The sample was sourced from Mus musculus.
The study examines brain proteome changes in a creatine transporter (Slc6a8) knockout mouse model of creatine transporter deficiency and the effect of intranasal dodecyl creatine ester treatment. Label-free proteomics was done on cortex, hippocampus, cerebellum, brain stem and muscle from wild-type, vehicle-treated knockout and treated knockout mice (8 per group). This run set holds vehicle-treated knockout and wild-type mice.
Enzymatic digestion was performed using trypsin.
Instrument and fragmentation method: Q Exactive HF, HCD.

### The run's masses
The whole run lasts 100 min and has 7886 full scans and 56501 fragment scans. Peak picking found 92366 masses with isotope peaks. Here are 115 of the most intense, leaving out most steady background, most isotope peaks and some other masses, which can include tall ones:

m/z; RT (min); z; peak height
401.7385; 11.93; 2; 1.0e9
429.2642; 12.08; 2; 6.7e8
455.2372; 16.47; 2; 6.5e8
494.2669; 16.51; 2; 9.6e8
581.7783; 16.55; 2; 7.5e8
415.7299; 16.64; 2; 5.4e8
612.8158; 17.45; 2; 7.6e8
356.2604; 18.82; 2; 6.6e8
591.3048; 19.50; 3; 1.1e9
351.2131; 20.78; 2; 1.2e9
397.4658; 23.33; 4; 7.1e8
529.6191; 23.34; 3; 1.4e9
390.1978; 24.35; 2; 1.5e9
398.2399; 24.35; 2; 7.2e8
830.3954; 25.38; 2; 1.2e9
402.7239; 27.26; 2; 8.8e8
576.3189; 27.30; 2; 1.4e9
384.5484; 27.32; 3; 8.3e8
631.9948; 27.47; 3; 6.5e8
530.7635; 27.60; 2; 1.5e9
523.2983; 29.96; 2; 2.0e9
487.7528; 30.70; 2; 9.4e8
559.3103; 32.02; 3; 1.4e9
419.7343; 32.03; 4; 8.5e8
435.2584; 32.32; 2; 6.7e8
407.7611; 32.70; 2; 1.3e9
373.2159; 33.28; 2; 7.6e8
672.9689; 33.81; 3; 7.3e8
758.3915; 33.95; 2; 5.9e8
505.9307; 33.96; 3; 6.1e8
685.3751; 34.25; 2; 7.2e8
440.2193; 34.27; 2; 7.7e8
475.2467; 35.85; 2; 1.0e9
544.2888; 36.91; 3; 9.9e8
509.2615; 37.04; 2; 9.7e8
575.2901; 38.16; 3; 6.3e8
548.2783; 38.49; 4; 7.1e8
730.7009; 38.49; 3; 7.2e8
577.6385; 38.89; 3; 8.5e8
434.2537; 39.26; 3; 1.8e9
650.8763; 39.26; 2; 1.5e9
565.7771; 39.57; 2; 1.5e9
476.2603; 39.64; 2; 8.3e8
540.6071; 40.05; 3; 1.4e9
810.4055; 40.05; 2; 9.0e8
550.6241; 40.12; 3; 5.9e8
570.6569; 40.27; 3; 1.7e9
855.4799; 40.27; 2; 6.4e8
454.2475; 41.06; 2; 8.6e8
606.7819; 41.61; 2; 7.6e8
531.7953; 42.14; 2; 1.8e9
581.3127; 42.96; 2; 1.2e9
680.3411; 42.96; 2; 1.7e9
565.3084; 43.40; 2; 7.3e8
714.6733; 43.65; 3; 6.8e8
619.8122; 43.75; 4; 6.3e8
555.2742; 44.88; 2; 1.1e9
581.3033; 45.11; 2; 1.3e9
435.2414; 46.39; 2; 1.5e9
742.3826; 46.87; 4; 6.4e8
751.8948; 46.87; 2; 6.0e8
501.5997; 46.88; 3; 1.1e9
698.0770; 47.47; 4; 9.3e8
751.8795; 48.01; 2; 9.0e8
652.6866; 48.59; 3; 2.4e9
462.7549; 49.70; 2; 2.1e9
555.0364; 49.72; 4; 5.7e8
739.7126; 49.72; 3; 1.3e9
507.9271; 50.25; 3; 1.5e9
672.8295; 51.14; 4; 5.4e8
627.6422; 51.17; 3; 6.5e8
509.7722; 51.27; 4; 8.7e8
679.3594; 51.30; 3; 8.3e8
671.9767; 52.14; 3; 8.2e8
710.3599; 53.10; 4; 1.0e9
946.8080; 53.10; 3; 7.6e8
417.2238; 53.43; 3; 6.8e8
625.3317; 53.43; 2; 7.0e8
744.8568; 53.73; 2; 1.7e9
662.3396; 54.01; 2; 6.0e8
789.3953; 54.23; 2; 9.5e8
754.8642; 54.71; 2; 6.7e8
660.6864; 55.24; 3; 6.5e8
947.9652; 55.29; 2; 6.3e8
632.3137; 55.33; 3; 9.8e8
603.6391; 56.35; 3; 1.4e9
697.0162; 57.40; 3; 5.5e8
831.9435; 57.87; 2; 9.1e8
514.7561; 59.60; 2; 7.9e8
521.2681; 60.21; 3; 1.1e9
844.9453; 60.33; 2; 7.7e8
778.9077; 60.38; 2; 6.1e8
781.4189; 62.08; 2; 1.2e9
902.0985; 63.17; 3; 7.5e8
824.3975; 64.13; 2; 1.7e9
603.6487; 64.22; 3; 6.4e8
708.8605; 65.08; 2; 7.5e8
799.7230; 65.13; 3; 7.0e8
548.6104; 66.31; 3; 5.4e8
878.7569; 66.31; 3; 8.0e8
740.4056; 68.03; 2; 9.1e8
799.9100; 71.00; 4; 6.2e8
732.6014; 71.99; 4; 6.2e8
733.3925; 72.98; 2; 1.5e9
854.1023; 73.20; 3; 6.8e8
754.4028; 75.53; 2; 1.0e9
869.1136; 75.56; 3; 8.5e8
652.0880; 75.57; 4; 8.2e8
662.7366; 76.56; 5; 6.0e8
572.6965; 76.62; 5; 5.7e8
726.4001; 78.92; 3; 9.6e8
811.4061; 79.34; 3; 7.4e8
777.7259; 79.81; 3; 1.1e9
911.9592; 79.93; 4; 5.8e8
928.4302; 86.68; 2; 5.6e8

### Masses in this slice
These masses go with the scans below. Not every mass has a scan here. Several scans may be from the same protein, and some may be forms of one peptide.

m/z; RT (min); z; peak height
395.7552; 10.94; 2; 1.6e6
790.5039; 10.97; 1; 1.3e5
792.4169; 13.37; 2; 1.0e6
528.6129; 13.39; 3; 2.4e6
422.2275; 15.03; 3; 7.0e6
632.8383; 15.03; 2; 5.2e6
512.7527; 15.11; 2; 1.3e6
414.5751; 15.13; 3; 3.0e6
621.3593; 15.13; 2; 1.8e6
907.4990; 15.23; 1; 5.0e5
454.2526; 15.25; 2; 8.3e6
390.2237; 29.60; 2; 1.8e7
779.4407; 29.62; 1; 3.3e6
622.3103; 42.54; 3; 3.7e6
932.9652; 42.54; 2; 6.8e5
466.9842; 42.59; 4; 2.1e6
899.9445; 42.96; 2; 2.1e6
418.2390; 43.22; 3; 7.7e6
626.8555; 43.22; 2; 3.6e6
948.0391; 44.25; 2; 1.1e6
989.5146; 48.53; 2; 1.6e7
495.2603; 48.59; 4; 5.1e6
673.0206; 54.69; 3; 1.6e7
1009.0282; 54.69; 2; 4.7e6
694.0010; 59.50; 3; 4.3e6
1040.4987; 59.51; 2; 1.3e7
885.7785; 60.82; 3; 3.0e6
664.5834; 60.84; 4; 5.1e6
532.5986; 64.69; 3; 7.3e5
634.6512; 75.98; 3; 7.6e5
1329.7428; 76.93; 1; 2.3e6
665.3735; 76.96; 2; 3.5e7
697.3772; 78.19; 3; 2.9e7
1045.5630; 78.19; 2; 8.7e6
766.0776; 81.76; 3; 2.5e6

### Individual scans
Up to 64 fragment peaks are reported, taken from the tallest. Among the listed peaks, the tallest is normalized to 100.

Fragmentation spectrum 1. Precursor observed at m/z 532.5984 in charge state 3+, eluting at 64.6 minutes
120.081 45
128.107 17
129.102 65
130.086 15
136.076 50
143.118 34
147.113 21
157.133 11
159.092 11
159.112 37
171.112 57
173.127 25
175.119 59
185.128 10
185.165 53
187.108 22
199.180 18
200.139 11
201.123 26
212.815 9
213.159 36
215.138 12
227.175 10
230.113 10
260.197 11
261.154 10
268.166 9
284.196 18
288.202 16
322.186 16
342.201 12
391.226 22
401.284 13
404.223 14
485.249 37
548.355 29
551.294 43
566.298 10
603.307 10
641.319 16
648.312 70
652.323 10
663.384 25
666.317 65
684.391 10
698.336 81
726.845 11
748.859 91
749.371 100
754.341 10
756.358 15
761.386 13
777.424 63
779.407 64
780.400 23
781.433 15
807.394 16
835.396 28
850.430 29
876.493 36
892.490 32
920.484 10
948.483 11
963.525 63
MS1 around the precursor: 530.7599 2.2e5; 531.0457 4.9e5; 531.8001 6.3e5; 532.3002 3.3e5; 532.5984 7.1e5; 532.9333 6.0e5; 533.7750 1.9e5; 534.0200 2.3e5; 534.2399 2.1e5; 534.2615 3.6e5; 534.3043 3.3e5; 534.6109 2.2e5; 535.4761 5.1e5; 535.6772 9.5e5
Annotation: 175.12: y1 +R | 322.19: y2 +F | 485.25: y3 +Y | 648.31: y4 +Y | 641.32: y10^2 | 698.34: y11^2 +N | 748.86: y12^2 +T | 201.12: b2 +VT | 835.40: b8 | 948.48: b9 +I | 173.13: a2 | 807.39: a8 | 920.48: a9 | 120.08: immonium F | 136.08: immonium Y
Suggested sequence: VTNLQEGAIYYFR + a sodium ion in place of a proton (+21.982 Da) (site open)
P(correct): 0.90
From: Titin (Ttn, A2ASS6)

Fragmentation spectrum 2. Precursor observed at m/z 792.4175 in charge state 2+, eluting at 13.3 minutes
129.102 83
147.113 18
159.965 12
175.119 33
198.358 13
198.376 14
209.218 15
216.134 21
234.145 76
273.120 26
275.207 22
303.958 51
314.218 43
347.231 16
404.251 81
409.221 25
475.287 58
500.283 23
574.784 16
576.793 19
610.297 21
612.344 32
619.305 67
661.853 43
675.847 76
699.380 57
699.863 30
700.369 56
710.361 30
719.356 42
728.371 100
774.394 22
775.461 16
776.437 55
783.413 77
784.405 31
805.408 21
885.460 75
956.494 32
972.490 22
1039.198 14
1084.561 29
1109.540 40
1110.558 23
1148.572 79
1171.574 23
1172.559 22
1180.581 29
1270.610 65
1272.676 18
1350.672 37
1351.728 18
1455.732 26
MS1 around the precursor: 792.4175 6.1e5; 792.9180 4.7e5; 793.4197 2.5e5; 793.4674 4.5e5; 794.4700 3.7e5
Annotation: 147.11: y1 +K | 234.15: y2 +S | 347.23: y3 +I | 404.25: y4 +G | 475.29: y5 +A | 612.34: y6 +H | 956.49: y9 +AWS | 1084.56: y10 +Q | 1270.61: y12 +GE | 699.86: y13^2 +K | 1455.73: y14 +G | 728.37: y14^2 | 314.22: b3 +KGK | 500.28: b5 +GE | 699.38: b7 +QA | 885.46: b8 +W | 972.49: b9 +S | 1109.54: b10 +H | 1180.58: b11 +A | 619.31: b12^2 +G | 1350.67: b13 +I | 675.85: b13^2 | 719.36: b14^2 +S | 129.10: y1-H2O | 216.13: y2-H2O | 610.30: b12-H2O^2 | 710.36: b14-H2O^2 | 783.41: prec-H2O^2
Suggested sequence: KGKGEQAWSHAGISK
P(correct): 0.99
From: Titin (Ttn, A2ASS6)

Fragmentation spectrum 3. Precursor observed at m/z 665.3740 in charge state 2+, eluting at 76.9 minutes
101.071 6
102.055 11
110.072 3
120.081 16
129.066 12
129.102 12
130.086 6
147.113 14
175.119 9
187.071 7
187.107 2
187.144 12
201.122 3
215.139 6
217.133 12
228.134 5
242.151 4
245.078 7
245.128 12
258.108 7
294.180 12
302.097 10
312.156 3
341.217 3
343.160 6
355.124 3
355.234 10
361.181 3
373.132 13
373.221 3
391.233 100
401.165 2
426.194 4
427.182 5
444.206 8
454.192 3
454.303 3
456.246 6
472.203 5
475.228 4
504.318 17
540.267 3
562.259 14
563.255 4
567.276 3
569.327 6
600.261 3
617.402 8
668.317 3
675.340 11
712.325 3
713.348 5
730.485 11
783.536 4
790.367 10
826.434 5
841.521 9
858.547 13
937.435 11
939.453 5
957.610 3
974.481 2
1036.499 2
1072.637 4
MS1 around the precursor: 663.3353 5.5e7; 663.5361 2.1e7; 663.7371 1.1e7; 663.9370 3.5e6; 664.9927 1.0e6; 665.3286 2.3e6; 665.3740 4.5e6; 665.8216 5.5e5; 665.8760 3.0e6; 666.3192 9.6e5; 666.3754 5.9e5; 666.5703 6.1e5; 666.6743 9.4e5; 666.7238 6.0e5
Annotation: 147.11: y1 +K | 294.18: y2 +F | 391.23: y3 +P | 504.32: y4 +I | 617.40: y5 +L | 730.49: y6 +L | 858.55: y7 +Q | 957.61: y8 +V | 1072.64: y9 +D | 129.07: b2 +AG | 258.11: b3 +E | 373.13: b4 +D | 472.20: b5 +V | 600.26: b6 +Q | 713.35: b7 +L | 826.43: b8 +L | 129.10: y1-H2O | 130.09: y1-NH3 | 373.22: y3-H2O | 841.52: y7-NH3 | 355.12: b4-H2O | 454.19: b5-H2O | 101.07: a2 | 444.21: a5 | 187.07: internal GE | 217.13: internal PF-CO | 228.13: internal VQ | 242.15: internal QL | 245.08: internal ED | 245.13: internal PF | 302.10: internal GED | 341.22: internal VQL | 343.16: internal DVQ | 355.23: internal QLL | 401.17: internal GEDV | 454.30: internal VQLL | 456.25: internal DVQL | 102.06: immonium E | 120.08: immonium F
Suggested sequence: AGEDVQLLIPFK
P(correct): 0.99
From: Titin (Ttn, A2ASS6)

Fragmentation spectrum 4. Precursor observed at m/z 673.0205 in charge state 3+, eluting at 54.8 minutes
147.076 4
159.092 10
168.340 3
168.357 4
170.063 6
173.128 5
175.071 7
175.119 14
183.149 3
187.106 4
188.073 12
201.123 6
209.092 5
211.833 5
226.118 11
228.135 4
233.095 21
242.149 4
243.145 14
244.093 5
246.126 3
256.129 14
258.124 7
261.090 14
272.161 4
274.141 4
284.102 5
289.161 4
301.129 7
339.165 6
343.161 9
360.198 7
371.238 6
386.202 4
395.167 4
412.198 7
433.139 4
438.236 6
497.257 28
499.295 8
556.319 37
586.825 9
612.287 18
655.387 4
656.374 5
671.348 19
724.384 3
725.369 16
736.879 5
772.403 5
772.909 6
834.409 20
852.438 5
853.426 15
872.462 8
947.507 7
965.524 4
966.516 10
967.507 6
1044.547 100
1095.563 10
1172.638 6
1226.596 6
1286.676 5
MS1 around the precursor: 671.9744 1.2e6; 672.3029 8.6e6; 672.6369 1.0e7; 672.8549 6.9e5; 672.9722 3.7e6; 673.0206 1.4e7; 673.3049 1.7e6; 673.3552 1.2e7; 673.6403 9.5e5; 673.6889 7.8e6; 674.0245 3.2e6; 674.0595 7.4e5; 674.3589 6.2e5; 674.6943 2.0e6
Annotation: 175.12: y1 +R | 371.24: y3 +PV | 499.30: y5 +GA | 556.32: y6 +G | 671.35: y7 +D | 834.41: y8 +Y | 947.51: y9 +I | 1044.55: y10 +P | 1172.64: y11 +K | 586.83: y11^2 | 1286.68: y12 +N | 736.88: y13^2 +W | 772.40: y14^2 +A | 872.46: y16^2 +SL | 965.52: y18^2 +SV | 175.07: b2 +SS | 274.14: b3 +V | 256.13: b3-H2O | 343.16: b4-H2O | 147.08: a2 | 173.13: internal SL-CO | 187.11: internal SV | 201.12: internal SL | 226.12: internal GAP | 243.15: internal NK | 258.12: internal AW | 272.16: internal SLA | 301.13: internal WN | 159.09: immonium W | 772.91: y14^2+i
Suggested sequence: SSVSLAWNKPIYDGGAPVR
P(correct): 0.99
From: Titin (Ttn, A2ASS6)
Further peaks fit a co-eluting peptide: MEGDLNEMEIQLNHANR, 3+, precursor 671.97. Ions: 261.09: b2 | 289.16: y2 | 360.20: y3 | 433.14: b4 | 497.26: y4 | 724.38: y6 | 852.44: y7

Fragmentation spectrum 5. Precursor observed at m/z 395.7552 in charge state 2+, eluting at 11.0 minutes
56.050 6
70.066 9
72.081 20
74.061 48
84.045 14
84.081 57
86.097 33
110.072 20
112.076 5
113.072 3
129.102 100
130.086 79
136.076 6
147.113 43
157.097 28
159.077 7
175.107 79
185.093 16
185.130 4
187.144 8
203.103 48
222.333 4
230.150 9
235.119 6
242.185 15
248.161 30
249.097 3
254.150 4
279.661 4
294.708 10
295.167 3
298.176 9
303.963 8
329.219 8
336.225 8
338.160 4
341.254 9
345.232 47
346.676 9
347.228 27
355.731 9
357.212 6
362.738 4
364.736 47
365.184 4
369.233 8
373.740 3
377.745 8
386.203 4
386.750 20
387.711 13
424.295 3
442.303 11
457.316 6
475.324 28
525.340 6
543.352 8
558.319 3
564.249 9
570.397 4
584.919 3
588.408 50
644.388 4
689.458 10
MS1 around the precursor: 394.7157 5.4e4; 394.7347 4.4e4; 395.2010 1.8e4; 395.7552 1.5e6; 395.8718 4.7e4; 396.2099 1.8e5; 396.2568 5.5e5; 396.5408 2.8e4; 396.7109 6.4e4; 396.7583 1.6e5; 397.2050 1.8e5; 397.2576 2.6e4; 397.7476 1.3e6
Annotation: 147.11: y1 +K | 248.16: y2 +T | 347.23: y3 +V | 475.32: y4 +K | 588.41: y5 +L | 294.71: y5^2 | 689.46: y6 +T | 345.23: y6^2 | 203.10: b2 +TT | 543.35: b5 +LKV | 129.10: y1-H2O | 130.09: y1-NH3 | 230.15: y2-H2O | 329.22: y3-H2O | 457.32: y4-H2O | 570.40: y5-H2O | 336.23: y6-H2O^2 | 185.09: b2-H2O | 298.18: b3-H2O | 525.34: b5-H2O | 74.06: a1 | 175.11: a2 | 386.75: prec-H2O^2 | 242.19: internal LK | 341.25: internal LKV | 442.30: internal TLKV | 72.08: immonium V | 84.08: immonium K-NH3 | 86.10: immonium L/I
Suggested sequence: TTLKVTK
P(correct): 0.99
From: Titin (Ttn, A2ASS6)

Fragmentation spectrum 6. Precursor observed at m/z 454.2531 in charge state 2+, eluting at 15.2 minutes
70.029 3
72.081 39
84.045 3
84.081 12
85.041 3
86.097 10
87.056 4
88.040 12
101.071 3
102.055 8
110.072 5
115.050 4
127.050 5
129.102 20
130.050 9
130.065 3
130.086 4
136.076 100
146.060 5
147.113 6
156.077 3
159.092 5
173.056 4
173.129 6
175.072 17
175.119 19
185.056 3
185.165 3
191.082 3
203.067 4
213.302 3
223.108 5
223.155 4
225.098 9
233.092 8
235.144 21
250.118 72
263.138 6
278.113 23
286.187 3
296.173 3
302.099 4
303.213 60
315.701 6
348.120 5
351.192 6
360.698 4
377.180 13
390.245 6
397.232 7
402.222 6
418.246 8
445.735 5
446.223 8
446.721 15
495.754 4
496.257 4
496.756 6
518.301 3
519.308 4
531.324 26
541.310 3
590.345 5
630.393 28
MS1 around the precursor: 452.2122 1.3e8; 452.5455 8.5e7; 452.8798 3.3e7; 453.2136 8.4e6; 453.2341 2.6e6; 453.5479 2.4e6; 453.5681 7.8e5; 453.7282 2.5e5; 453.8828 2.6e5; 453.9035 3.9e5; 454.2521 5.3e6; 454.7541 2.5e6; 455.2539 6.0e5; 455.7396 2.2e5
Annotation: 175.12: y1 +R | 303.21: y2 +K | 531.32: y4 +ID | 630.39: y5 +V | 315.70: y5^2 | 397.23: y6^2 +Y | 278.11: b2 +NY | 377.18: b3 +V | 286.19: y2-NH3 | 87.06: a1 | 250.12: a2 | 445.74: prec-NH3^2 | 235.14: internal YV-CO | 263.14: internal YV | 72.08: immonium V | 84.08: immonium K-NH3 | 86.10: immonium L/I | 88.04: immonium D | 136.08: immonium Y
Suggested sequence: NYVIDKR
P(correct): 0.99
From: Titin (Ttn, A2ASS6)

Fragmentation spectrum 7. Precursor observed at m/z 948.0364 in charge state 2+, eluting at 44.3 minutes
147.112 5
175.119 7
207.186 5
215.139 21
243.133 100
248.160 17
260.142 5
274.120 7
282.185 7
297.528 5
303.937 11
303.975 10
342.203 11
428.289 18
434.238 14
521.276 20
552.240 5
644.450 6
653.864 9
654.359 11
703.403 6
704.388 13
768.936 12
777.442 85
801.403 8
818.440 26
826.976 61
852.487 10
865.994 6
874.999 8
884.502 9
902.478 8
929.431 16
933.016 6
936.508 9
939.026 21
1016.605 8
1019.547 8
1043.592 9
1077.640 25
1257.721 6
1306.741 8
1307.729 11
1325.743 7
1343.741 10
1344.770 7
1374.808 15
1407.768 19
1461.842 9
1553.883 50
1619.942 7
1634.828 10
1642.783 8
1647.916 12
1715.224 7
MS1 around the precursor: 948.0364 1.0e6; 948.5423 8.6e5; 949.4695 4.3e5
Annotation: 147.11: y1 +K | 248.16: y2 +T | 434.24: y3 +W | 521.28: y4 +S | 818.44: y7 +PSI | 1043.59: y9 +PK | 1343.74: y12 +SGR | 1553.88: y14 +PI | 777.44: y14^2 | 826.98: y15^2 +V | 243.13: b2 +IE | 342.20: b3 +V | 852.49: b8 | 1077.64: b10 +PK | 1374.81: b13 +PSI | 1461.84: b14 +S | 1647.92: b15 +W | 1325.74: y12-H2O | 768.94: y14-NH3^2 | 215.14: a2 | 939.03: prec-H2O^2 | 274.12: internal SW
Suggested sequence: IEVPISGRPKPSISWTK
P(correct): 0.99
From: Titin (Ttn, A2ASS6)

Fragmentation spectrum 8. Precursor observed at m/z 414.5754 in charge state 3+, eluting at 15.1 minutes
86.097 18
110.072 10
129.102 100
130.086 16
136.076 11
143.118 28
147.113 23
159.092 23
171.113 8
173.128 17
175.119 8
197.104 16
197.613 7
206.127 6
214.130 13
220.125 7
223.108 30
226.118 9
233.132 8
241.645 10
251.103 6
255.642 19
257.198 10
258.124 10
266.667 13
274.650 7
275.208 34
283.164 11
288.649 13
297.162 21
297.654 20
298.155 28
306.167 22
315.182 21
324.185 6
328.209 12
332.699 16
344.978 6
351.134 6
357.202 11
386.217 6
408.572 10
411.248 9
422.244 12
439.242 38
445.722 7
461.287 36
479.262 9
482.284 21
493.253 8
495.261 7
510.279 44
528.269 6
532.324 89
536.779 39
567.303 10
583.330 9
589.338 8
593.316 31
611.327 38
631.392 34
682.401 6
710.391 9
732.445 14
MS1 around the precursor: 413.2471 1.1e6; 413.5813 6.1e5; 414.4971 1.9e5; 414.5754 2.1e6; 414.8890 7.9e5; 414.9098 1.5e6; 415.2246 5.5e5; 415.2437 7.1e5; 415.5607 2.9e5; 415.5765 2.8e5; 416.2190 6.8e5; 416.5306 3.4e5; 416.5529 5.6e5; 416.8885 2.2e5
Annotation: 147.11: y1 +K | 275.21: y2 +K | 461.29: y3 +W | 532.32: y4 +A | 266.67: y4^2 | 631.39: y5 +V | 732.45: y6 +T | 214.13: b2 +GR | 439.24: b4 +PQ | 220.13: b4^2 | 510.28: b5 +A | 255.64: b5^2 | 611.33: b6 +T | 306.17: b6^2 | 710.39: b7 +V | 129.10: y1-H2O | 130.09: y1-NH3 | 257.20: y2-H2O | 197.10: b2-NH3 | 493.25: b5-NH3 | 593.32: b6-H2O | 297.16: b6-H2O^2 | 297.65: b6-NH3^2 | 411.25: a4 | 482.28: a5 | 583.33: a6 | 682.40: a7 | 408.57: prec-H2O^3 | 143.12: internal VA-CO | 171.11: internal VA | 226.12: internal PQ | 258.12: internal AW | 315.18: internal WK | 386.22: internal AWK | 159.09: immonium W
Suggested sequence: GRPQATVAWKK
P(correct): 0.99
From: Titin (Ttn, A2ASS6)

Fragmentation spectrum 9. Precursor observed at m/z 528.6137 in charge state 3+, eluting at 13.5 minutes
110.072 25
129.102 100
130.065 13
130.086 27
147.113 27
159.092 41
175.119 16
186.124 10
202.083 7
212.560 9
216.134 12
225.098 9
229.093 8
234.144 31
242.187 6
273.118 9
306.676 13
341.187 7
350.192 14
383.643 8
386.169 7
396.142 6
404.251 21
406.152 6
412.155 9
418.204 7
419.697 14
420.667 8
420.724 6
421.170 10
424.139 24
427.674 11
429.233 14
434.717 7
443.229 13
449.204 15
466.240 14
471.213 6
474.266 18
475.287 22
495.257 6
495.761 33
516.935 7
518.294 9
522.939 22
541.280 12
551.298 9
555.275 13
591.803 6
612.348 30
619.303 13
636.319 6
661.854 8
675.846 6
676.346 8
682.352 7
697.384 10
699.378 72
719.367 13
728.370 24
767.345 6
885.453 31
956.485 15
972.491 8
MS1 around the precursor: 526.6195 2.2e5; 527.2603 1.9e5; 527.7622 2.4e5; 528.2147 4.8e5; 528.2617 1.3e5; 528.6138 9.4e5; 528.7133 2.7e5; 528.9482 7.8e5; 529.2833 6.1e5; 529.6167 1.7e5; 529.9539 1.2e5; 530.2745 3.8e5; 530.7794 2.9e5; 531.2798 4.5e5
The same neutral mass as scan 2, in a different charge state and at about the same time. Recurring here: that scan's b14^2, y1, y2, y4, y5, y6, y9 and y14^2.
Annotation: 147.11: y1 +K | 234.14: y2 +S | 404.25: y4 +GI | 475.29: y5 +A | 612.35: y6 +H | 306.68: y6^2 | 956.49: y9 +AWS | 728.37: y14^2 | 186.12: b2 +KG | 699.38: b7 | 350.19: b7^2 | 885.45: b8 +W | 443.23: b8^2 | 972.49: b9 +S | 555.28: b10^2 +H | 619.30: b12^2 +AG | 675.85: b13^2 +I | 719.37: b14^2 +S | 129.10: y1-H2O | 130.09: y1-NH3 | 216.13: y2-H2O | 682.35: b7-NH3 | 341.19: b7-H2O^2 | 434.72: b8-NH3^2 | 522.94: prec-NH3^3 | 225.10: internal SH | 386.17: internal GEQA | 110.07: immonium H | 159.09: immonium W | 676.35: b13^2+i
Suggested sequence: KGKGEQAWSHAGISK
P(correct): 0.99
From: Titin (Ttn, A2ASS6)

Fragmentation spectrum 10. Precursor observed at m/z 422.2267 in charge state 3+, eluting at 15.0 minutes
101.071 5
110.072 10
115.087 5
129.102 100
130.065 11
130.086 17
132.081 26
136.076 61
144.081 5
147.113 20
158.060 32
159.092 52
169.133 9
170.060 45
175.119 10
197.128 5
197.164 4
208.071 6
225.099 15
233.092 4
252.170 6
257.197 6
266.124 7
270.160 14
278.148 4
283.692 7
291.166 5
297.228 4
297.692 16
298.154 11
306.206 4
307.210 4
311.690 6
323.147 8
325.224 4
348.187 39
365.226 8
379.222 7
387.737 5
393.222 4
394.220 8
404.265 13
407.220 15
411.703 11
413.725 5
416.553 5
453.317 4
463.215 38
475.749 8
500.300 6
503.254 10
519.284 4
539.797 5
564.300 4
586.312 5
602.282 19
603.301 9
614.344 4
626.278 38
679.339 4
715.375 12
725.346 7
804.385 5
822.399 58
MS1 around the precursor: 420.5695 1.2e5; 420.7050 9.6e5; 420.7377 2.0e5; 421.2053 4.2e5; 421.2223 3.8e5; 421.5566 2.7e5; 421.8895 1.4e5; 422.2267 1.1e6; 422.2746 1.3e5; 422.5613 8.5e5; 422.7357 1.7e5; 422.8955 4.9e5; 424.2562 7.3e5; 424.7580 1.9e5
Annotation: 147.11: y1 +K | 291.17: y3 +GS | 348.19: y4 +G | 463.22: y5 +D | 626.28: y6 +Y | 725.35: y7 +V | 822.40: y8 +P | 411.70: y8^2 | 475.75: y9^2 +K | 539.80: y10^2 +K | 129.10: y1-H2O | 130.09: y1-NH3 | 804.39: y8-H2O | 298.15: b2-NH3 | 311.69: b5-NH3^2 | 393.22: b6-NH3^2 | 416.55: prec-NH3^3 | 169.13: internal PV-CO | 197.13: internal PV | 257.20: internal KK | 325.22: internal KPV | 453.32: internal KKPV | 136.08: immonium Y | 159.09: immonium W
Suggested sequence: WKKPVYDGGSK
P(correct): 0.99
From: Titin (Ttn, A2ASS6)

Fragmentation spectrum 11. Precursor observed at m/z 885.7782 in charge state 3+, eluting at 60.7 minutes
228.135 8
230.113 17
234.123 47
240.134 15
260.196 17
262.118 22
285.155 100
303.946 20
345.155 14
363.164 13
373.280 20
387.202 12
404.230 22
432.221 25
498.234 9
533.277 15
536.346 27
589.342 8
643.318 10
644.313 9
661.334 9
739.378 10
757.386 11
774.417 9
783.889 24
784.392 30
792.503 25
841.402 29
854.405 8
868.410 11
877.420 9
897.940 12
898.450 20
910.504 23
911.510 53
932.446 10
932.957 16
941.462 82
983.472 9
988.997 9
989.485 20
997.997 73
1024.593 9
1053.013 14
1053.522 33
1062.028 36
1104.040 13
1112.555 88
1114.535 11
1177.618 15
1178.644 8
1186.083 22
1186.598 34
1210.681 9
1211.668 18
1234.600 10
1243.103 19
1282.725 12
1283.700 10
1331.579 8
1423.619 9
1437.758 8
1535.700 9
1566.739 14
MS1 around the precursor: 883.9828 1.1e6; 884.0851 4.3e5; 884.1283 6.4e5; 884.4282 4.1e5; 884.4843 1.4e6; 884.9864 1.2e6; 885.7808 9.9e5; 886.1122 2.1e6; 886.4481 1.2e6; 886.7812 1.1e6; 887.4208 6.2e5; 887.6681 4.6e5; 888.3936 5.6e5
Annotation: 260.20: y2 +LK | 373.28: y3 +I | 536.35: y4 +Y | 792.50: y7 +AGK | 589.34: y10^2 +RND | 1566.74: y13 +NC[Carbamidomethyl]D | 783.89: y13^2 | 841.40: y14^2 +D | 897.94: y15^2 +I | 941.46: y16^2 +S | 998.00: y17^2 +L | 1062.03: y18^2 +Q | 1112.56: y19^2 +T | 1186.08: y20^2 +F | 1243.10: y21^2 +N | 285.16: b3 +GIN | 432.22: b4 +F | 533.28: b5 +T | 661.33: b6 +Q | 774.42: b7 +L | 932.45: y16-H2O^2 | 932.96: y16-NH3^2 | 989.00: y17-H2O^2 | 989.49: y17-NH3^2 | 1053.01: y18-H2O^2 | 1053.52: y18-NH3^2 | 1104.04: y19-NH3^2 | 1234.60: y21-NH3^2 | 643.32: b6-H2O | 644.31: b6-NH3 | 757.39: b7-NH3 | 404.23: a4 | 228.14: internal IN | 230.11: internal TQ | 234.12: internal NF-CO | 262.12: internal NF | 345.16: internal NFT-H2O | 363.16: internal NFT | 784.39: y13^2+i | 898.45: y15^2+i
Suggested sequence: GINFTQLSIDNC[Carbamidomethyl]DRNDAGKYILK
P(correct): 0.99
From: Titin (Ttn, A2ASS6)

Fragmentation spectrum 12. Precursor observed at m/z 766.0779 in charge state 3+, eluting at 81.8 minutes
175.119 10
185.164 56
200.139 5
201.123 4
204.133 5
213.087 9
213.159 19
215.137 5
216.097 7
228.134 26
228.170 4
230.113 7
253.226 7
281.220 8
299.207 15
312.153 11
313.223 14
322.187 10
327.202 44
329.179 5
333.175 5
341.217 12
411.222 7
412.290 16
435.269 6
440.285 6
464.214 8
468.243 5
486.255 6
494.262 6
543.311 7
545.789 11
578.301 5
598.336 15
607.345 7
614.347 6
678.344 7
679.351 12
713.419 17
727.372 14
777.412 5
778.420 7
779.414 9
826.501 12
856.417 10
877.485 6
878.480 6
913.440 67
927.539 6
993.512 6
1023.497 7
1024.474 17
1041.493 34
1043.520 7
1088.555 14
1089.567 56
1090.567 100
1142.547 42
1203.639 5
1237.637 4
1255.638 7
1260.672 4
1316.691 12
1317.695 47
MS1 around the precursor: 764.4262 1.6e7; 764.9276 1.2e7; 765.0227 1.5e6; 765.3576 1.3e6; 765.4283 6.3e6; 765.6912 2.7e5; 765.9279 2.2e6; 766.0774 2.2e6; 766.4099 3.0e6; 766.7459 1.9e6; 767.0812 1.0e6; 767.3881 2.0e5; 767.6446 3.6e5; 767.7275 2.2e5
Annotation: 175.12: y1 +R | 322.19: y2 +F | 435.27: y3 +L | 598.34: y4 +Y | 727.37: y5 +E | 856.42: y6 +E | 913.44: y7 +G | 1041.49: y8 +Q | 1142.55: y9 +T | 1255.64: y10 +L | 228.17: b2 +VK | 543.31: b5 +SLD | 614.35: b6 +A | 713.42: b7 +V | 826.50: b8 +I | 927.54: b9 +T | 1023.50: y8-H2O | 1024.47: y8-NH3 | 1090.57: y19-NH3^2 | 185.16: internal VI-CO | 200.14: internal NL-CO | 201.12: internal SL | 213.16: internal VI | 215.14: internal IT | 216.10: internal TN | 228.13: internal NL | 230.11: internal TQ | 329.18: internal ITN
Suggested sequence: VKSLDAVITNLTQGEEYLFR
P(correct): 0.99
From: Titin (Ttn, A2ASS6)

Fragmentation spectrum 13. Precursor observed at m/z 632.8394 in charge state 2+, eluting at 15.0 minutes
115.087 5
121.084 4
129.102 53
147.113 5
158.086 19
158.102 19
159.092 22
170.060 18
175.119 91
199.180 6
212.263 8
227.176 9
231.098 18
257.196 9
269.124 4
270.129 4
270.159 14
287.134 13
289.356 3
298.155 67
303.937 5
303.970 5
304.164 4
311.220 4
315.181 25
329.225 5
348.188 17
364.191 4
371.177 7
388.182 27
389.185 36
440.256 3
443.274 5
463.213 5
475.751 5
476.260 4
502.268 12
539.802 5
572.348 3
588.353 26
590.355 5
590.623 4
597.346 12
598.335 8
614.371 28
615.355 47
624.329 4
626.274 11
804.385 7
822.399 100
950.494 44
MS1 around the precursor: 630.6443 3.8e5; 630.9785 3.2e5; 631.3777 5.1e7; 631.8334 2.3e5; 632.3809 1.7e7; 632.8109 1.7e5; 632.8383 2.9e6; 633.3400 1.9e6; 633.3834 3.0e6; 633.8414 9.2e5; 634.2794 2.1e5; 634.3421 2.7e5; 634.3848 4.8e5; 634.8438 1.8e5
Same neutral mass as scan 10, at another charge and at about the same time. Recurring here: scan 10's y1, y4, y5, y6, y8, y9^2 and y10^2.
Annotation: 147.11: y1 +K | 348.19: y4 +GGS | 463.21: y5 +D | 626.27: y6 +Y | 822.40: y8 +PV | 950.49: y9 +K | 475.75: y9^2 | 539.80: y10^2 +K | 315.18: b2 +WK | 443.27: b3 +K | 129.10: y1-H2O | 804.39: y8-H2O | 298.16: b2-NH3 | 624.33: prec-NH3^2 | 159.09: immonium W
Suggested sequence: WKKPVYDGGSK
P(correct): 0.99
From: Titin (Ttn, A2ASS6)

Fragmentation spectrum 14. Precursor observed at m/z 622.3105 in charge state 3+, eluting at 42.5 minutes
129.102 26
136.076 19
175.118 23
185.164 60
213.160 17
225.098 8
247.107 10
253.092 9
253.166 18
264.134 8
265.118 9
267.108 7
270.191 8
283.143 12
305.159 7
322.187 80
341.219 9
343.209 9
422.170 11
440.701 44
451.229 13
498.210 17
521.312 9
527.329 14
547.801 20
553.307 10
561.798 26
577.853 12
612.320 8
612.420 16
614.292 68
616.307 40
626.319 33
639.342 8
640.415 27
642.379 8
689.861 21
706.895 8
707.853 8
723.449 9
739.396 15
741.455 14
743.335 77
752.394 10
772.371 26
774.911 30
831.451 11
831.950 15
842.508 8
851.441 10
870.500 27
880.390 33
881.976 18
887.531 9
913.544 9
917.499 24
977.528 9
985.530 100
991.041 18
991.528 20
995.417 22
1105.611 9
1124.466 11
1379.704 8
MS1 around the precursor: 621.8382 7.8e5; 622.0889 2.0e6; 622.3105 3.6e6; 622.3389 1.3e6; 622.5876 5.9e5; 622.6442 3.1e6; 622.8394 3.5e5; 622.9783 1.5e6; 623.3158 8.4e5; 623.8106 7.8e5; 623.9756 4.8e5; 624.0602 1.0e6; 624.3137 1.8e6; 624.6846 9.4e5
Annotation: 175.12: y1 +R | 322.19: y2 +F | 451.23: y3 +E | 614.29: y4 +Y | 743.34: y5 +E | 880.39: y6 +H | 440.70: y6^2 | 995.42: y7 +D | 498.21: y7^2 | 1124.47: y8 +E | 270.19: b2 +LR | 527.33: b5 +VTG | 640.42: b6 +L | 741.46: b7 +T | 870.50: b8 +E | 985.53: b9 +D | 561.80: b10^2 +H | 626.32: b11^2 +E | 707.85: b12^2 +Y | 772.37: b13^2 +E | 305.16: y2-NH3 | 253.17: b2-NH3 | 723.45: b7-H2O | 612.42: a6 | 842.51: a8 | 616.31: prec-H2O^3 | 225.10: internal DH-CO | 253.09: internal DH | 267.11: internal HE | 136.08: immonium Y
Suggested sequence: LRVTGLTEDHEYEFR
P(correct): 0.99
From: Titin (Ttn, A2ASS6)

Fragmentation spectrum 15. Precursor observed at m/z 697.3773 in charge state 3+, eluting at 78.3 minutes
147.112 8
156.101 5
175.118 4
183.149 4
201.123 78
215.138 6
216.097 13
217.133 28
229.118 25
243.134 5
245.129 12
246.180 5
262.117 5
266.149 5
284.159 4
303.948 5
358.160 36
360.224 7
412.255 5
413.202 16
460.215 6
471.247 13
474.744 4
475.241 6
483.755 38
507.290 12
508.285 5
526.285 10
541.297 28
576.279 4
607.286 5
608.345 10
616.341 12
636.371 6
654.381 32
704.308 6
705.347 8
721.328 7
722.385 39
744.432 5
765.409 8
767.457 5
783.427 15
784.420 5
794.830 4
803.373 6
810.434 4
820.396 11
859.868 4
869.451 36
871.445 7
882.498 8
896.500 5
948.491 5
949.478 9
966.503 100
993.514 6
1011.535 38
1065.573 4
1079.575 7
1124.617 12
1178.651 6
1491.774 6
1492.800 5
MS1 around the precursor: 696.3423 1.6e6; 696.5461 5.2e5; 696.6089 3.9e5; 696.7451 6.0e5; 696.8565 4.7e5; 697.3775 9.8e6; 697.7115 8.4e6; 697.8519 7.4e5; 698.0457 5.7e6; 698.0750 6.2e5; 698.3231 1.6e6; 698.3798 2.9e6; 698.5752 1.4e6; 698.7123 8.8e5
Annotation: 147.11: y1 +K | 246.18: y2 +V | 360.22: y3 +N | 507.29: y4 +F | 608.35: y5 +T | 722.39: y6 +N | 869.45: y7 +F | 966.50: y8 +P | 483.76: y8^2 | 1079.58: y9 +L | 1491.77: y13 | 810.43: y14^2 +K | 229.12: b2 +DI | 358.16: b3 +E | 471.25: b4 +I | 783.43: b7 +KPS | 882.50: b8 +V | 1011.54: b9 +E | 1124.62: b10 +L | 705.35: y6-NH3 | 948.49: y8-H2O | 949.48: y8-NH3 | 474.74: y8-H2O^2 | 475.24: y8-NH3^2 | 765.41: b7-H2O | 993.51: b9-H2O | 201.12: a2 | 215.14: internal IE-CO | 216.10: internal NT | 217.13: internal PF-CO | 243.13: internal IE | 245.13: internal PF | 262.12: internal FN | 266.15: internal PSV-H2O | 284.16: internal PSV | 412.26: internal KPSV | 413.20: internal PSVE | 460.22: internal PFNT | 526.29: internal PSVEL | 607.29: internal PFNTF | 721.33: internal PFNTFN
Suggested sequence: DIEIKPSVELPFNTFNVK
P(correct): 0.99
From: Titin (Ttn, A2ASS6)

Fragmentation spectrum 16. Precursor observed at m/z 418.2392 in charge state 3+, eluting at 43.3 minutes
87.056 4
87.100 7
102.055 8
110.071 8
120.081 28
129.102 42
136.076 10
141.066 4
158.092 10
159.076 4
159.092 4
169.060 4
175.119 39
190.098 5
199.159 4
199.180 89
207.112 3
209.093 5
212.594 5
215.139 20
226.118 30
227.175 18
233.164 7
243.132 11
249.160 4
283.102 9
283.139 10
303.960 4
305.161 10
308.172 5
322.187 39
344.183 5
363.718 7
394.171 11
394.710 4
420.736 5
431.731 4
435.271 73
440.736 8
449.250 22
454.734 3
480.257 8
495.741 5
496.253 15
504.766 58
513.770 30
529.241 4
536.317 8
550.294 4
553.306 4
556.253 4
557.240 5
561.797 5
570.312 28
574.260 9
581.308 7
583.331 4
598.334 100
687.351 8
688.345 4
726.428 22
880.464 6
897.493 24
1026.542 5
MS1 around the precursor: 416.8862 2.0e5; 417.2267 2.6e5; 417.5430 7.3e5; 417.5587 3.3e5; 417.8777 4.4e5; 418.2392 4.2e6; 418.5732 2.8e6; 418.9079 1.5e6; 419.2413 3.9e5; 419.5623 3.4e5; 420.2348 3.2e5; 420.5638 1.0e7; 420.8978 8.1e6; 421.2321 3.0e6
Annotation: 175.12: y1 +R | 322.19: y2 +F | 435.27: y3 +I | 598.33: y4 +Y | 726.43: y5 +K | 363.72: y5^2 | 420.74: y6^2 +N | 897.49: y7 +G | 449.25: y7^2 | 1026.54: y8 +E | 513.77: y8^2 | 570.31: y9^2 +L | 227.18: b2 +LL | 158.09: y1-NH3 | 305.16: y2-NH3 | 581.31: y4-NH3 | 880.46: y7-NH3 | 440.74: y7-NH3^2 | 504.77: y8-H2O^2 | 561.80: y9-NH3^2 | 199.18: a2 | 215.14: internal LE-CO | 243.13: internal LE | 87.06: immonium N | 102.06: immonium E | 120.08: immonium F | 136.08: immonium Y
Suggested sequence: LLEGNKYIFR
P(correct): 0.99
From: Titin (Ttn, A2ASS6)

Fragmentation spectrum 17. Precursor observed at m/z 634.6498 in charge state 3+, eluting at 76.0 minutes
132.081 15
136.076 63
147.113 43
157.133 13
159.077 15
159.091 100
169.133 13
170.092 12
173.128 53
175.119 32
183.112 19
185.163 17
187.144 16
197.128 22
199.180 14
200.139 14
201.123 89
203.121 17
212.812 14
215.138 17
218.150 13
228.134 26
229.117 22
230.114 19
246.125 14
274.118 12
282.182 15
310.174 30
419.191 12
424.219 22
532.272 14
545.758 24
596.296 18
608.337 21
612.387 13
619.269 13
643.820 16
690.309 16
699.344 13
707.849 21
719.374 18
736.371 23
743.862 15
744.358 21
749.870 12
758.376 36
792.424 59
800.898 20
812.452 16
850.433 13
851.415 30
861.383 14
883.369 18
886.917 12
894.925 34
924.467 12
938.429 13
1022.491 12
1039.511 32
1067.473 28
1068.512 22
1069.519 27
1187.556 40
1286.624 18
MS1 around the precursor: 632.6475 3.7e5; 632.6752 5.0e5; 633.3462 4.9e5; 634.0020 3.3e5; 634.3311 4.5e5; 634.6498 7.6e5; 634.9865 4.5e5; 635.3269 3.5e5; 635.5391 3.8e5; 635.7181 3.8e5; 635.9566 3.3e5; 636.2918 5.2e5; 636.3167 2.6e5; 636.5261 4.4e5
Annotation: 147.11: y1 +K | 310.17: y2 +Y | 424.22: y3 +N | 608.34: y5 +AL | 1187.56: y10 | 1286.62: y11 +V | 643.82: y11^2 | 707.85: y12^2 +Q | 758.38: y13^2 +T | 851.42: y14^2 +W | 894.93: y15^2 +S | 201.12: b2 +LS | 1067.47: b9 | 719.37: y6-NH3 | 699.34: y12-NH3^2 | 749.87: y13-NH3^2 | 183.11: b2-H2O | 173.13: a2 | 200.14: internal QV-CO | 228.13: internal QV | 230.11: internal TQ | 246.13: internal SW-CO | 274.12: internal SW | 136.08: immonium Y | 159.09: immonium W
Suggested sequence: LSWTQVSNEVQALNYK, carrying a sodium ion in place of a proton (+21.982 Da) at an undetermined site
P(correct): 0.90
From: Titin (Ttn, A2ASS6)

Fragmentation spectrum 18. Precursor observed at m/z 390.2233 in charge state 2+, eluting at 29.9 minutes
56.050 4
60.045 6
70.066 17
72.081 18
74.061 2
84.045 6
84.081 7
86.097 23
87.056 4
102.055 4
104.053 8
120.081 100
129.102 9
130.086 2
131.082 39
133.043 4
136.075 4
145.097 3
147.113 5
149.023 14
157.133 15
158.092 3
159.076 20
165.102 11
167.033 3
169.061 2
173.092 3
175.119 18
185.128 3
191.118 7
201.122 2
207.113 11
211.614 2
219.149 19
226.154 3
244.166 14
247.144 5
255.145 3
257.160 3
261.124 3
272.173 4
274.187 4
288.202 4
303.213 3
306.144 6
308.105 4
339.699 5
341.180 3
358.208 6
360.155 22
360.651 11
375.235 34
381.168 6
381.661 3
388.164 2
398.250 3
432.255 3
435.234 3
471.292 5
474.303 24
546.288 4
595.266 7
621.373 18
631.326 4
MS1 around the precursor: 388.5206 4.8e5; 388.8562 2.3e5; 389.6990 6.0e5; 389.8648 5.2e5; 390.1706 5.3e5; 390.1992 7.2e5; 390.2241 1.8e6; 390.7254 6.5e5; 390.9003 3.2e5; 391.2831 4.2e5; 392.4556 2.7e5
Annotation: 175.12: y1 +R | 274.19: y2 +V | 375.24: y3 +T | 474.30: y4 +V | 621.37: y5 +F | 159.08: b2 +SA | 306.14: b3 +F | 158.09: y1-NH3 | 257.16: y2-NH3 | 358.21: y3-NH3 | 60.05: a1 | 131.08: a2 | 201.12: internal VT | 219.15: internal FV-CO | 247.14: internal FV | 72.08: immonium V | 74.06: immonium T | 120.08: immonium F
Suggested sequence: SAFVTVR
P(correct): 0.99
From: Titin (Ttn, A2ASS6)

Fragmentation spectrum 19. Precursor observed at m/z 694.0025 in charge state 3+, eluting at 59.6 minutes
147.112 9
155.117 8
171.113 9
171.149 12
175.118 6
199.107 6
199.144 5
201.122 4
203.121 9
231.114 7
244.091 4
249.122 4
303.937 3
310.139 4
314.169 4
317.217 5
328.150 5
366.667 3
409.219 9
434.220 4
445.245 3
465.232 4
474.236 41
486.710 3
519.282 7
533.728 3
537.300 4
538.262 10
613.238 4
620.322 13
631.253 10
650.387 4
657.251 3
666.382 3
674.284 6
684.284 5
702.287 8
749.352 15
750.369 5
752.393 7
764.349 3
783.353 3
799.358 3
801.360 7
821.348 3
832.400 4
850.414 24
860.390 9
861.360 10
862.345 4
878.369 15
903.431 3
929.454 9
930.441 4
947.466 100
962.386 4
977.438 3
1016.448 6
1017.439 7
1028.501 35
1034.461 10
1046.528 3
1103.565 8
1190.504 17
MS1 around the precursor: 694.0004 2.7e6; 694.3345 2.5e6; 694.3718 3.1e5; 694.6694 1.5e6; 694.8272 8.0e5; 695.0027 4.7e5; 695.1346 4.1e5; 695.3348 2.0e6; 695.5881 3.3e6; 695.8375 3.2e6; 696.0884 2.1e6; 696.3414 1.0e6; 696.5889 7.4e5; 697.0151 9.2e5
Annotation: 147.11: y1 +K | 317.22: y3 +AV | 620.32: y6 +TSD | 850.41: y8 +TE | 947.47: y9 +P | 474.24: y9^2 | 1046.53: y10 +V | 1103.57: y11 +G | 231.11: b2 +VM | 674.28: b6 | 821.35: b7 +F | 878.37: b8 +G | 977.44: b9 +V | 1034.46: b10 +G | 832.40: y8-H2O | 929.45: y9-H2O | 930.44: y9-NH3 | 465.23: y9-H2O^2 | 657.25: b6-NH3 | 1016.45: b10-H2O | 1017.44: b10-NH3 | 203.12: a2 | 171.11: internal AV | 199.11: internal PT | 244.09: internal EN | 310.14: internal PTE-H2O | 328.15: internal PTE | 631.25: internal PTETSD
Suggested sequence: VMAENEFGVGVPTETSDAVK
P(correct): 0.99
From: Titin (Ttn, A2ASS6)

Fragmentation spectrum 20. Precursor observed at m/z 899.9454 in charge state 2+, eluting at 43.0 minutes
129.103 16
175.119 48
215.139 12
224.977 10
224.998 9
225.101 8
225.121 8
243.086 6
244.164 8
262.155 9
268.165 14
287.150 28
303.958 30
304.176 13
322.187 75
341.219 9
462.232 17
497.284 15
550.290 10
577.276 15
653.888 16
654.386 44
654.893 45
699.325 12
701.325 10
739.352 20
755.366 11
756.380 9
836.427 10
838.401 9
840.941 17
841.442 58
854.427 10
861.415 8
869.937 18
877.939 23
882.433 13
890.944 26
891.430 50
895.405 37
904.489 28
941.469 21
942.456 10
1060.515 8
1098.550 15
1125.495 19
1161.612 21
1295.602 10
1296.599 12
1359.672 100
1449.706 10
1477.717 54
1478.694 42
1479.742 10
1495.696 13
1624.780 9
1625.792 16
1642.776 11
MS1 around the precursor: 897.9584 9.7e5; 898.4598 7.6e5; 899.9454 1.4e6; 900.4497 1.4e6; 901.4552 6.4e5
Annotation: 175.12: y1 +R | 322.19: y2 +F | 701.33: y5 +SYE | 895.41: y7 +GH | 1125.50: y9 +TE | 1295.60: y11 +GL | 304.18: b2 +FR | 904.49: b8 | 1477.72: b13 | 739.35: b13^2 | 1624.78: b14 +F | 1478.69: y13-NH3 | 287.15: b2-NH3 | 1449.71: a13 | 890.94: prec-H2O^2 | 891.43: prec-NH3^2 | 215.14: internal LT | 1296.60: y11+i | 1625.79: b14+i
Suggested sequence: FRVTGLTEGHSYEFR
P(correct): 0.99
From: Titin (Ttn, A2ASS6)

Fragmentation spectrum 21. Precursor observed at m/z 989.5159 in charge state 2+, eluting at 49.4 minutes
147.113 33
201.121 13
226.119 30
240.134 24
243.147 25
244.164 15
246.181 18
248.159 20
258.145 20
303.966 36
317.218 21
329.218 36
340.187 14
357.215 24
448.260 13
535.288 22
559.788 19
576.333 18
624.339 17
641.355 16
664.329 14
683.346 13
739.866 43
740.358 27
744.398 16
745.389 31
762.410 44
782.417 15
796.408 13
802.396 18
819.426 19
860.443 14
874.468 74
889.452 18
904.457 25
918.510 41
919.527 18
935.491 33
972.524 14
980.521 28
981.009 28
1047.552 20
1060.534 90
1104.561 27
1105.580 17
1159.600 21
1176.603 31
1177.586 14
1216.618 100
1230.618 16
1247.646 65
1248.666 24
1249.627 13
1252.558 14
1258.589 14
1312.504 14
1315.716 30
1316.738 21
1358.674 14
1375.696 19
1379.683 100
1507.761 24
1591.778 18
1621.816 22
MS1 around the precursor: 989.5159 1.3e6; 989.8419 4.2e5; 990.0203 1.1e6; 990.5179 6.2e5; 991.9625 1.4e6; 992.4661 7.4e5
Annotation: 147.11: y1 +K | 246.18: y2 +V | 317.22: y3 +A | 448.26: y4 +M | 535.29: y5 +S | 664.33: y6 +E | 874.47: y8 +PL | 1060.53: y10 +GE | 1159.60: y11 +V | 1216.62: y12 +G | 1379.68: y13 +Y | 1507.76: y14 +K | 1621.82: y15 +N | 889.45: y17^2 +GV | 201.12: b2 +VT | 258.15: b3 +G | 357.22: b4 +V | 762.41: b7 +NKY | 819.43: b8 +G | 918.51: b9 +V | 1104.56: b11 +GE | 240.13: b3-H2O | 744.40: b7-H2O | 745.39: b7-NH3 | 802.40: b8-NH3 | 329.22: a4 | 980.52: prec-H2O^2 | 981.01: prec-NH3^2 | 340.19: internal EPL
Suggested sequence: VTGVNKYGVGEPLESMAVK
P(correct): 0.99
From: Titin (Ttn, A2ASS6)

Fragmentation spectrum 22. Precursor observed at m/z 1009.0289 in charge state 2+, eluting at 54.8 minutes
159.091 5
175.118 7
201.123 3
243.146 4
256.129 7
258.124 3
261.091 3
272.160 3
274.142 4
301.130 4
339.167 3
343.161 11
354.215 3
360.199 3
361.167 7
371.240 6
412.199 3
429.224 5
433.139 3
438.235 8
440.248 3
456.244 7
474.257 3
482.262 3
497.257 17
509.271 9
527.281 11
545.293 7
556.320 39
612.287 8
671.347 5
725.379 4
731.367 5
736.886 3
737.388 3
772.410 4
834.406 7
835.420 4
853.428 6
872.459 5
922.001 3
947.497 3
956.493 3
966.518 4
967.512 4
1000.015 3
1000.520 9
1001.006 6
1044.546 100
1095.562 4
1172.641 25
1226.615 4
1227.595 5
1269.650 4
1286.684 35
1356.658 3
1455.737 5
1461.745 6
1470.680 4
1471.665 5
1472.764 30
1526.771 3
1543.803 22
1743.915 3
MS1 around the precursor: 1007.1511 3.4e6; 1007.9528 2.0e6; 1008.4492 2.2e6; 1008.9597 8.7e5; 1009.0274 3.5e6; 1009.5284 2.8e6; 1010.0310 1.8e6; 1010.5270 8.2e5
The same neutral mass as scan 4, at another charge and at about the same time. Recurring here: scan 4's y8, y9, y10, y11, y12, y13^2, y14^2 and y16^2.
Annotation: 175.12: y1 +R | 371.24: y3 +PV | 556.32: y6 +GGA | 671.35: y7 +D | 834.41: y8 +Y | 947.50: y9 +I | 1044.55: y10 +P | 1172.64: y11 +K | 1286.68: y12 +N | 1472.76: y13 +W | 736.89: y13^2 | 1543.80: y14 +A | 772.41: y14^2 | 1743.92: y16 +SL | 872.46: y16^2 | 922.00: y17^2 +V | 274.14: b3 +SSV | 361.17: b4 +S | 474.26: b5 +L | 545.29: b6 +A | 731.37: b7 +W | 1461.75: b13 | 354.22: y3-NH3 | 1269.65: y12-NH3 | 1455.74: y13-NH3 | 1526.77: y14-NH3 | 256.13: b3-H2O | 343.16: b4-H2O | 456.24: b5-H2O | 527.28: b6-H2O | 956.49: b9-NH3 | 1000.02: prec-H2O^2 | 1000.52: prec-NH3^2 | 201.12: internal SL | 243.15: internal NK | 258.12: internal AW | 272.16: internal SLA | 301.13: internal WN | 429.22: internal WNK | 159.09: immonium W | 737.39: y13^2+i
Suggested sequence: SSVSLAWNKPIYDGGAPVR
P(correct): 0.99
From: Titin (Ttn, A2ASS6)

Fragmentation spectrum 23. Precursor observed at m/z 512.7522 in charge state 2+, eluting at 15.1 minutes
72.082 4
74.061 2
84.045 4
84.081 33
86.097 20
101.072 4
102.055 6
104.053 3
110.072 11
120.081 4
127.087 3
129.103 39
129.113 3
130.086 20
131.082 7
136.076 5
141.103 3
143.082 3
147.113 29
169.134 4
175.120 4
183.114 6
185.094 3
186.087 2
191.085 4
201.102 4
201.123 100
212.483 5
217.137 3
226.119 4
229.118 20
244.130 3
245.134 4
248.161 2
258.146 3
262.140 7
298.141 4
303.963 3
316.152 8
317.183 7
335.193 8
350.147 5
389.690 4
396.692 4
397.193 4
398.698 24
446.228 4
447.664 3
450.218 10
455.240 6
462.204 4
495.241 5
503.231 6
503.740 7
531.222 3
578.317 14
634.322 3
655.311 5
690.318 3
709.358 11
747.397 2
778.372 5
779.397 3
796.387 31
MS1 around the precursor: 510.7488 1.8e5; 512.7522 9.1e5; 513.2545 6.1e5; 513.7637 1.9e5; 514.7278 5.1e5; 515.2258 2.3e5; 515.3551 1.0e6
Annotation: 147.11: y1 +K | 248.16: y2 +T | 335.19: y3 +S | 450.22: y4 +D | 578.32: y5 +K | 709.36: y6 +M | 796.39: y7 +S | 398.70: y7^2 | 455.24: y8^2 +L | 229.12: b2 +DL | 316.15: b3 +S | 690.32: b6 +MKD | 129.10: y1-H2O | 130.09: y1-NH3 | 317.18: y3-H2O | 778.37: y7-H2O | 389.69: y7-H2O^2 | 298.14: b3-H2O | 201.12: a2 | 244.13: internal KD | 462.20: internal SMKD | 74.06: immonium T | 84.08: immonium K-NH3 | 86.10: immonium L/I | 104.05: immonium M
Suggested sequence: DLSMKDSTK
P(correct): 0.99
From: Titin (Ttn, A2ASS6)

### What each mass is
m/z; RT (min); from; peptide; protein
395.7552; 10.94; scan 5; TTLKVTK; Ttn
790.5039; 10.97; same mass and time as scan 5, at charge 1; TTLKVTK; Ttn
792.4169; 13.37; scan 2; KGKGEQAWSHAGISK; Ttn
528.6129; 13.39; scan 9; KGKGEQAWSHAGISK; Ttn
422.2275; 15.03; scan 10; WKKPVYDGGSK; Ttn
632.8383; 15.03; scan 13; WKKPVYDGGSK; Ttn
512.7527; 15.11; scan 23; DLSMKDSTK; Ttn
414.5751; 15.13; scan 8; GRPQATVAWKK; Ttn
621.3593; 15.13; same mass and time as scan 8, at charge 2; GRPQATVAWKK; Ttn
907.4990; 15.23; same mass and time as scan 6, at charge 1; NYVIDKR; Ttn
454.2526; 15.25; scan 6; NYVIDKR; Ttn
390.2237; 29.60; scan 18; SAFVTVR; Ttn
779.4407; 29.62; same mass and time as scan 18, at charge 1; SAFVTVR; Ttn
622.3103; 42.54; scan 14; LRVTGLTEDHEYEFR; Ttn
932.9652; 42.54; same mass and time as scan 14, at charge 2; LRVTGLTEDHEYEFR; Ttn
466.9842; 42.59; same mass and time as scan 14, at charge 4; LRVTGLTEDHEYEFR; Ttn
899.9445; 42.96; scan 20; FRVTGLTEGHSYEFR; Ttn
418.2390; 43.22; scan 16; LLEGNKYIFR; Ttn
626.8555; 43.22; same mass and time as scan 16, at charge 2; LLEGNKYIFR; Ttn
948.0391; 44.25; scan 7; IEVPISGRPKPSISWTK; Ttn
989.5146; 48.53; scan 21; VTGVNKYGVGEPLESMAVK; Ttn
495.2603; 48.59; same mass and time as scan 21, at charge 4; VTGVNKYGVGEPLESMAVK; Ttn
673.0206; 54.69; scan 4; SSVSLAWNKPIYDGGAPVR; Ttn
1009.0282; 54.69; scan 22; SSVSLAWNKPIYDGGAPVR; Ttn
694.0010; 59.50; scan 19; VMAENEFGVGVPTETSDAVK; Ttn
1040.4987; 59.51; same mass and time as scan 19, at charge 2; VMAENEFGVGVPTETSDAVK; Ttn
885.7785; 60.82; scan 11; GINFTQLSIDNC[Carbamidomethyl]DRNDAGKYILK; Ttn
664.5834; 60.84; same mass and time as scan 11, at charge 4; GINFTQLSIDNC[Carbamidomethyl]DRNDAGKYILK; Ttn
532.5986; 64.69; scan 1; VTNLQEGAIYYFR with a sodium ion in place of a proton (+21.982 Da); the site is not settled; Ttn
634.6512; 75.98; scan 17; LSWTQVSNEVQALNYK + a sodium ion in place of a proton (+21.982 Da) (site open); Ttn
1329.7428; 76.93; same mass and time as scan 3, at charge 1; AGEDVQLLIPFK; Ttn
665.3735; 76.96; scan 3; AGEDVQLLIPFK; Ttn
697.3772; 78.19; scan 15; DIEIKPSVELPFNTFNVK; Ttn
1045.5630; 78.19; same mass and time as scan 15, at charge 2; DIEIKPSVELPFNTFNVK; Ttn
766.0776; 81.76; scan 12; VKSLDAVITNLTQGEEYLFR; Ttn

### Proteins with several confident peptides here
- Scans 1, 2, 3, 4, 5, 6, 7, 8, 9, 10, 11, 12, 13, 14, 15, 16, 17, 18, 19, 20, 21, 22 and 23: 20 peptides of Titin (Ttn, A2ASS6). These scans cover residues 24812-24818, 24972-24991, 25038-25054, 25169-25175, 25572-25581, 25667-25681, 25863-25885, 25938-25944, 25978-25997, 26412-26422, 26636-26651, 26750-26764, 26806-26824, 27179-27196, 27209-27219, 27746-27764, 28127-28139, 29074-29085, 29257-29265 and 29291-29305 of its 35213 residues.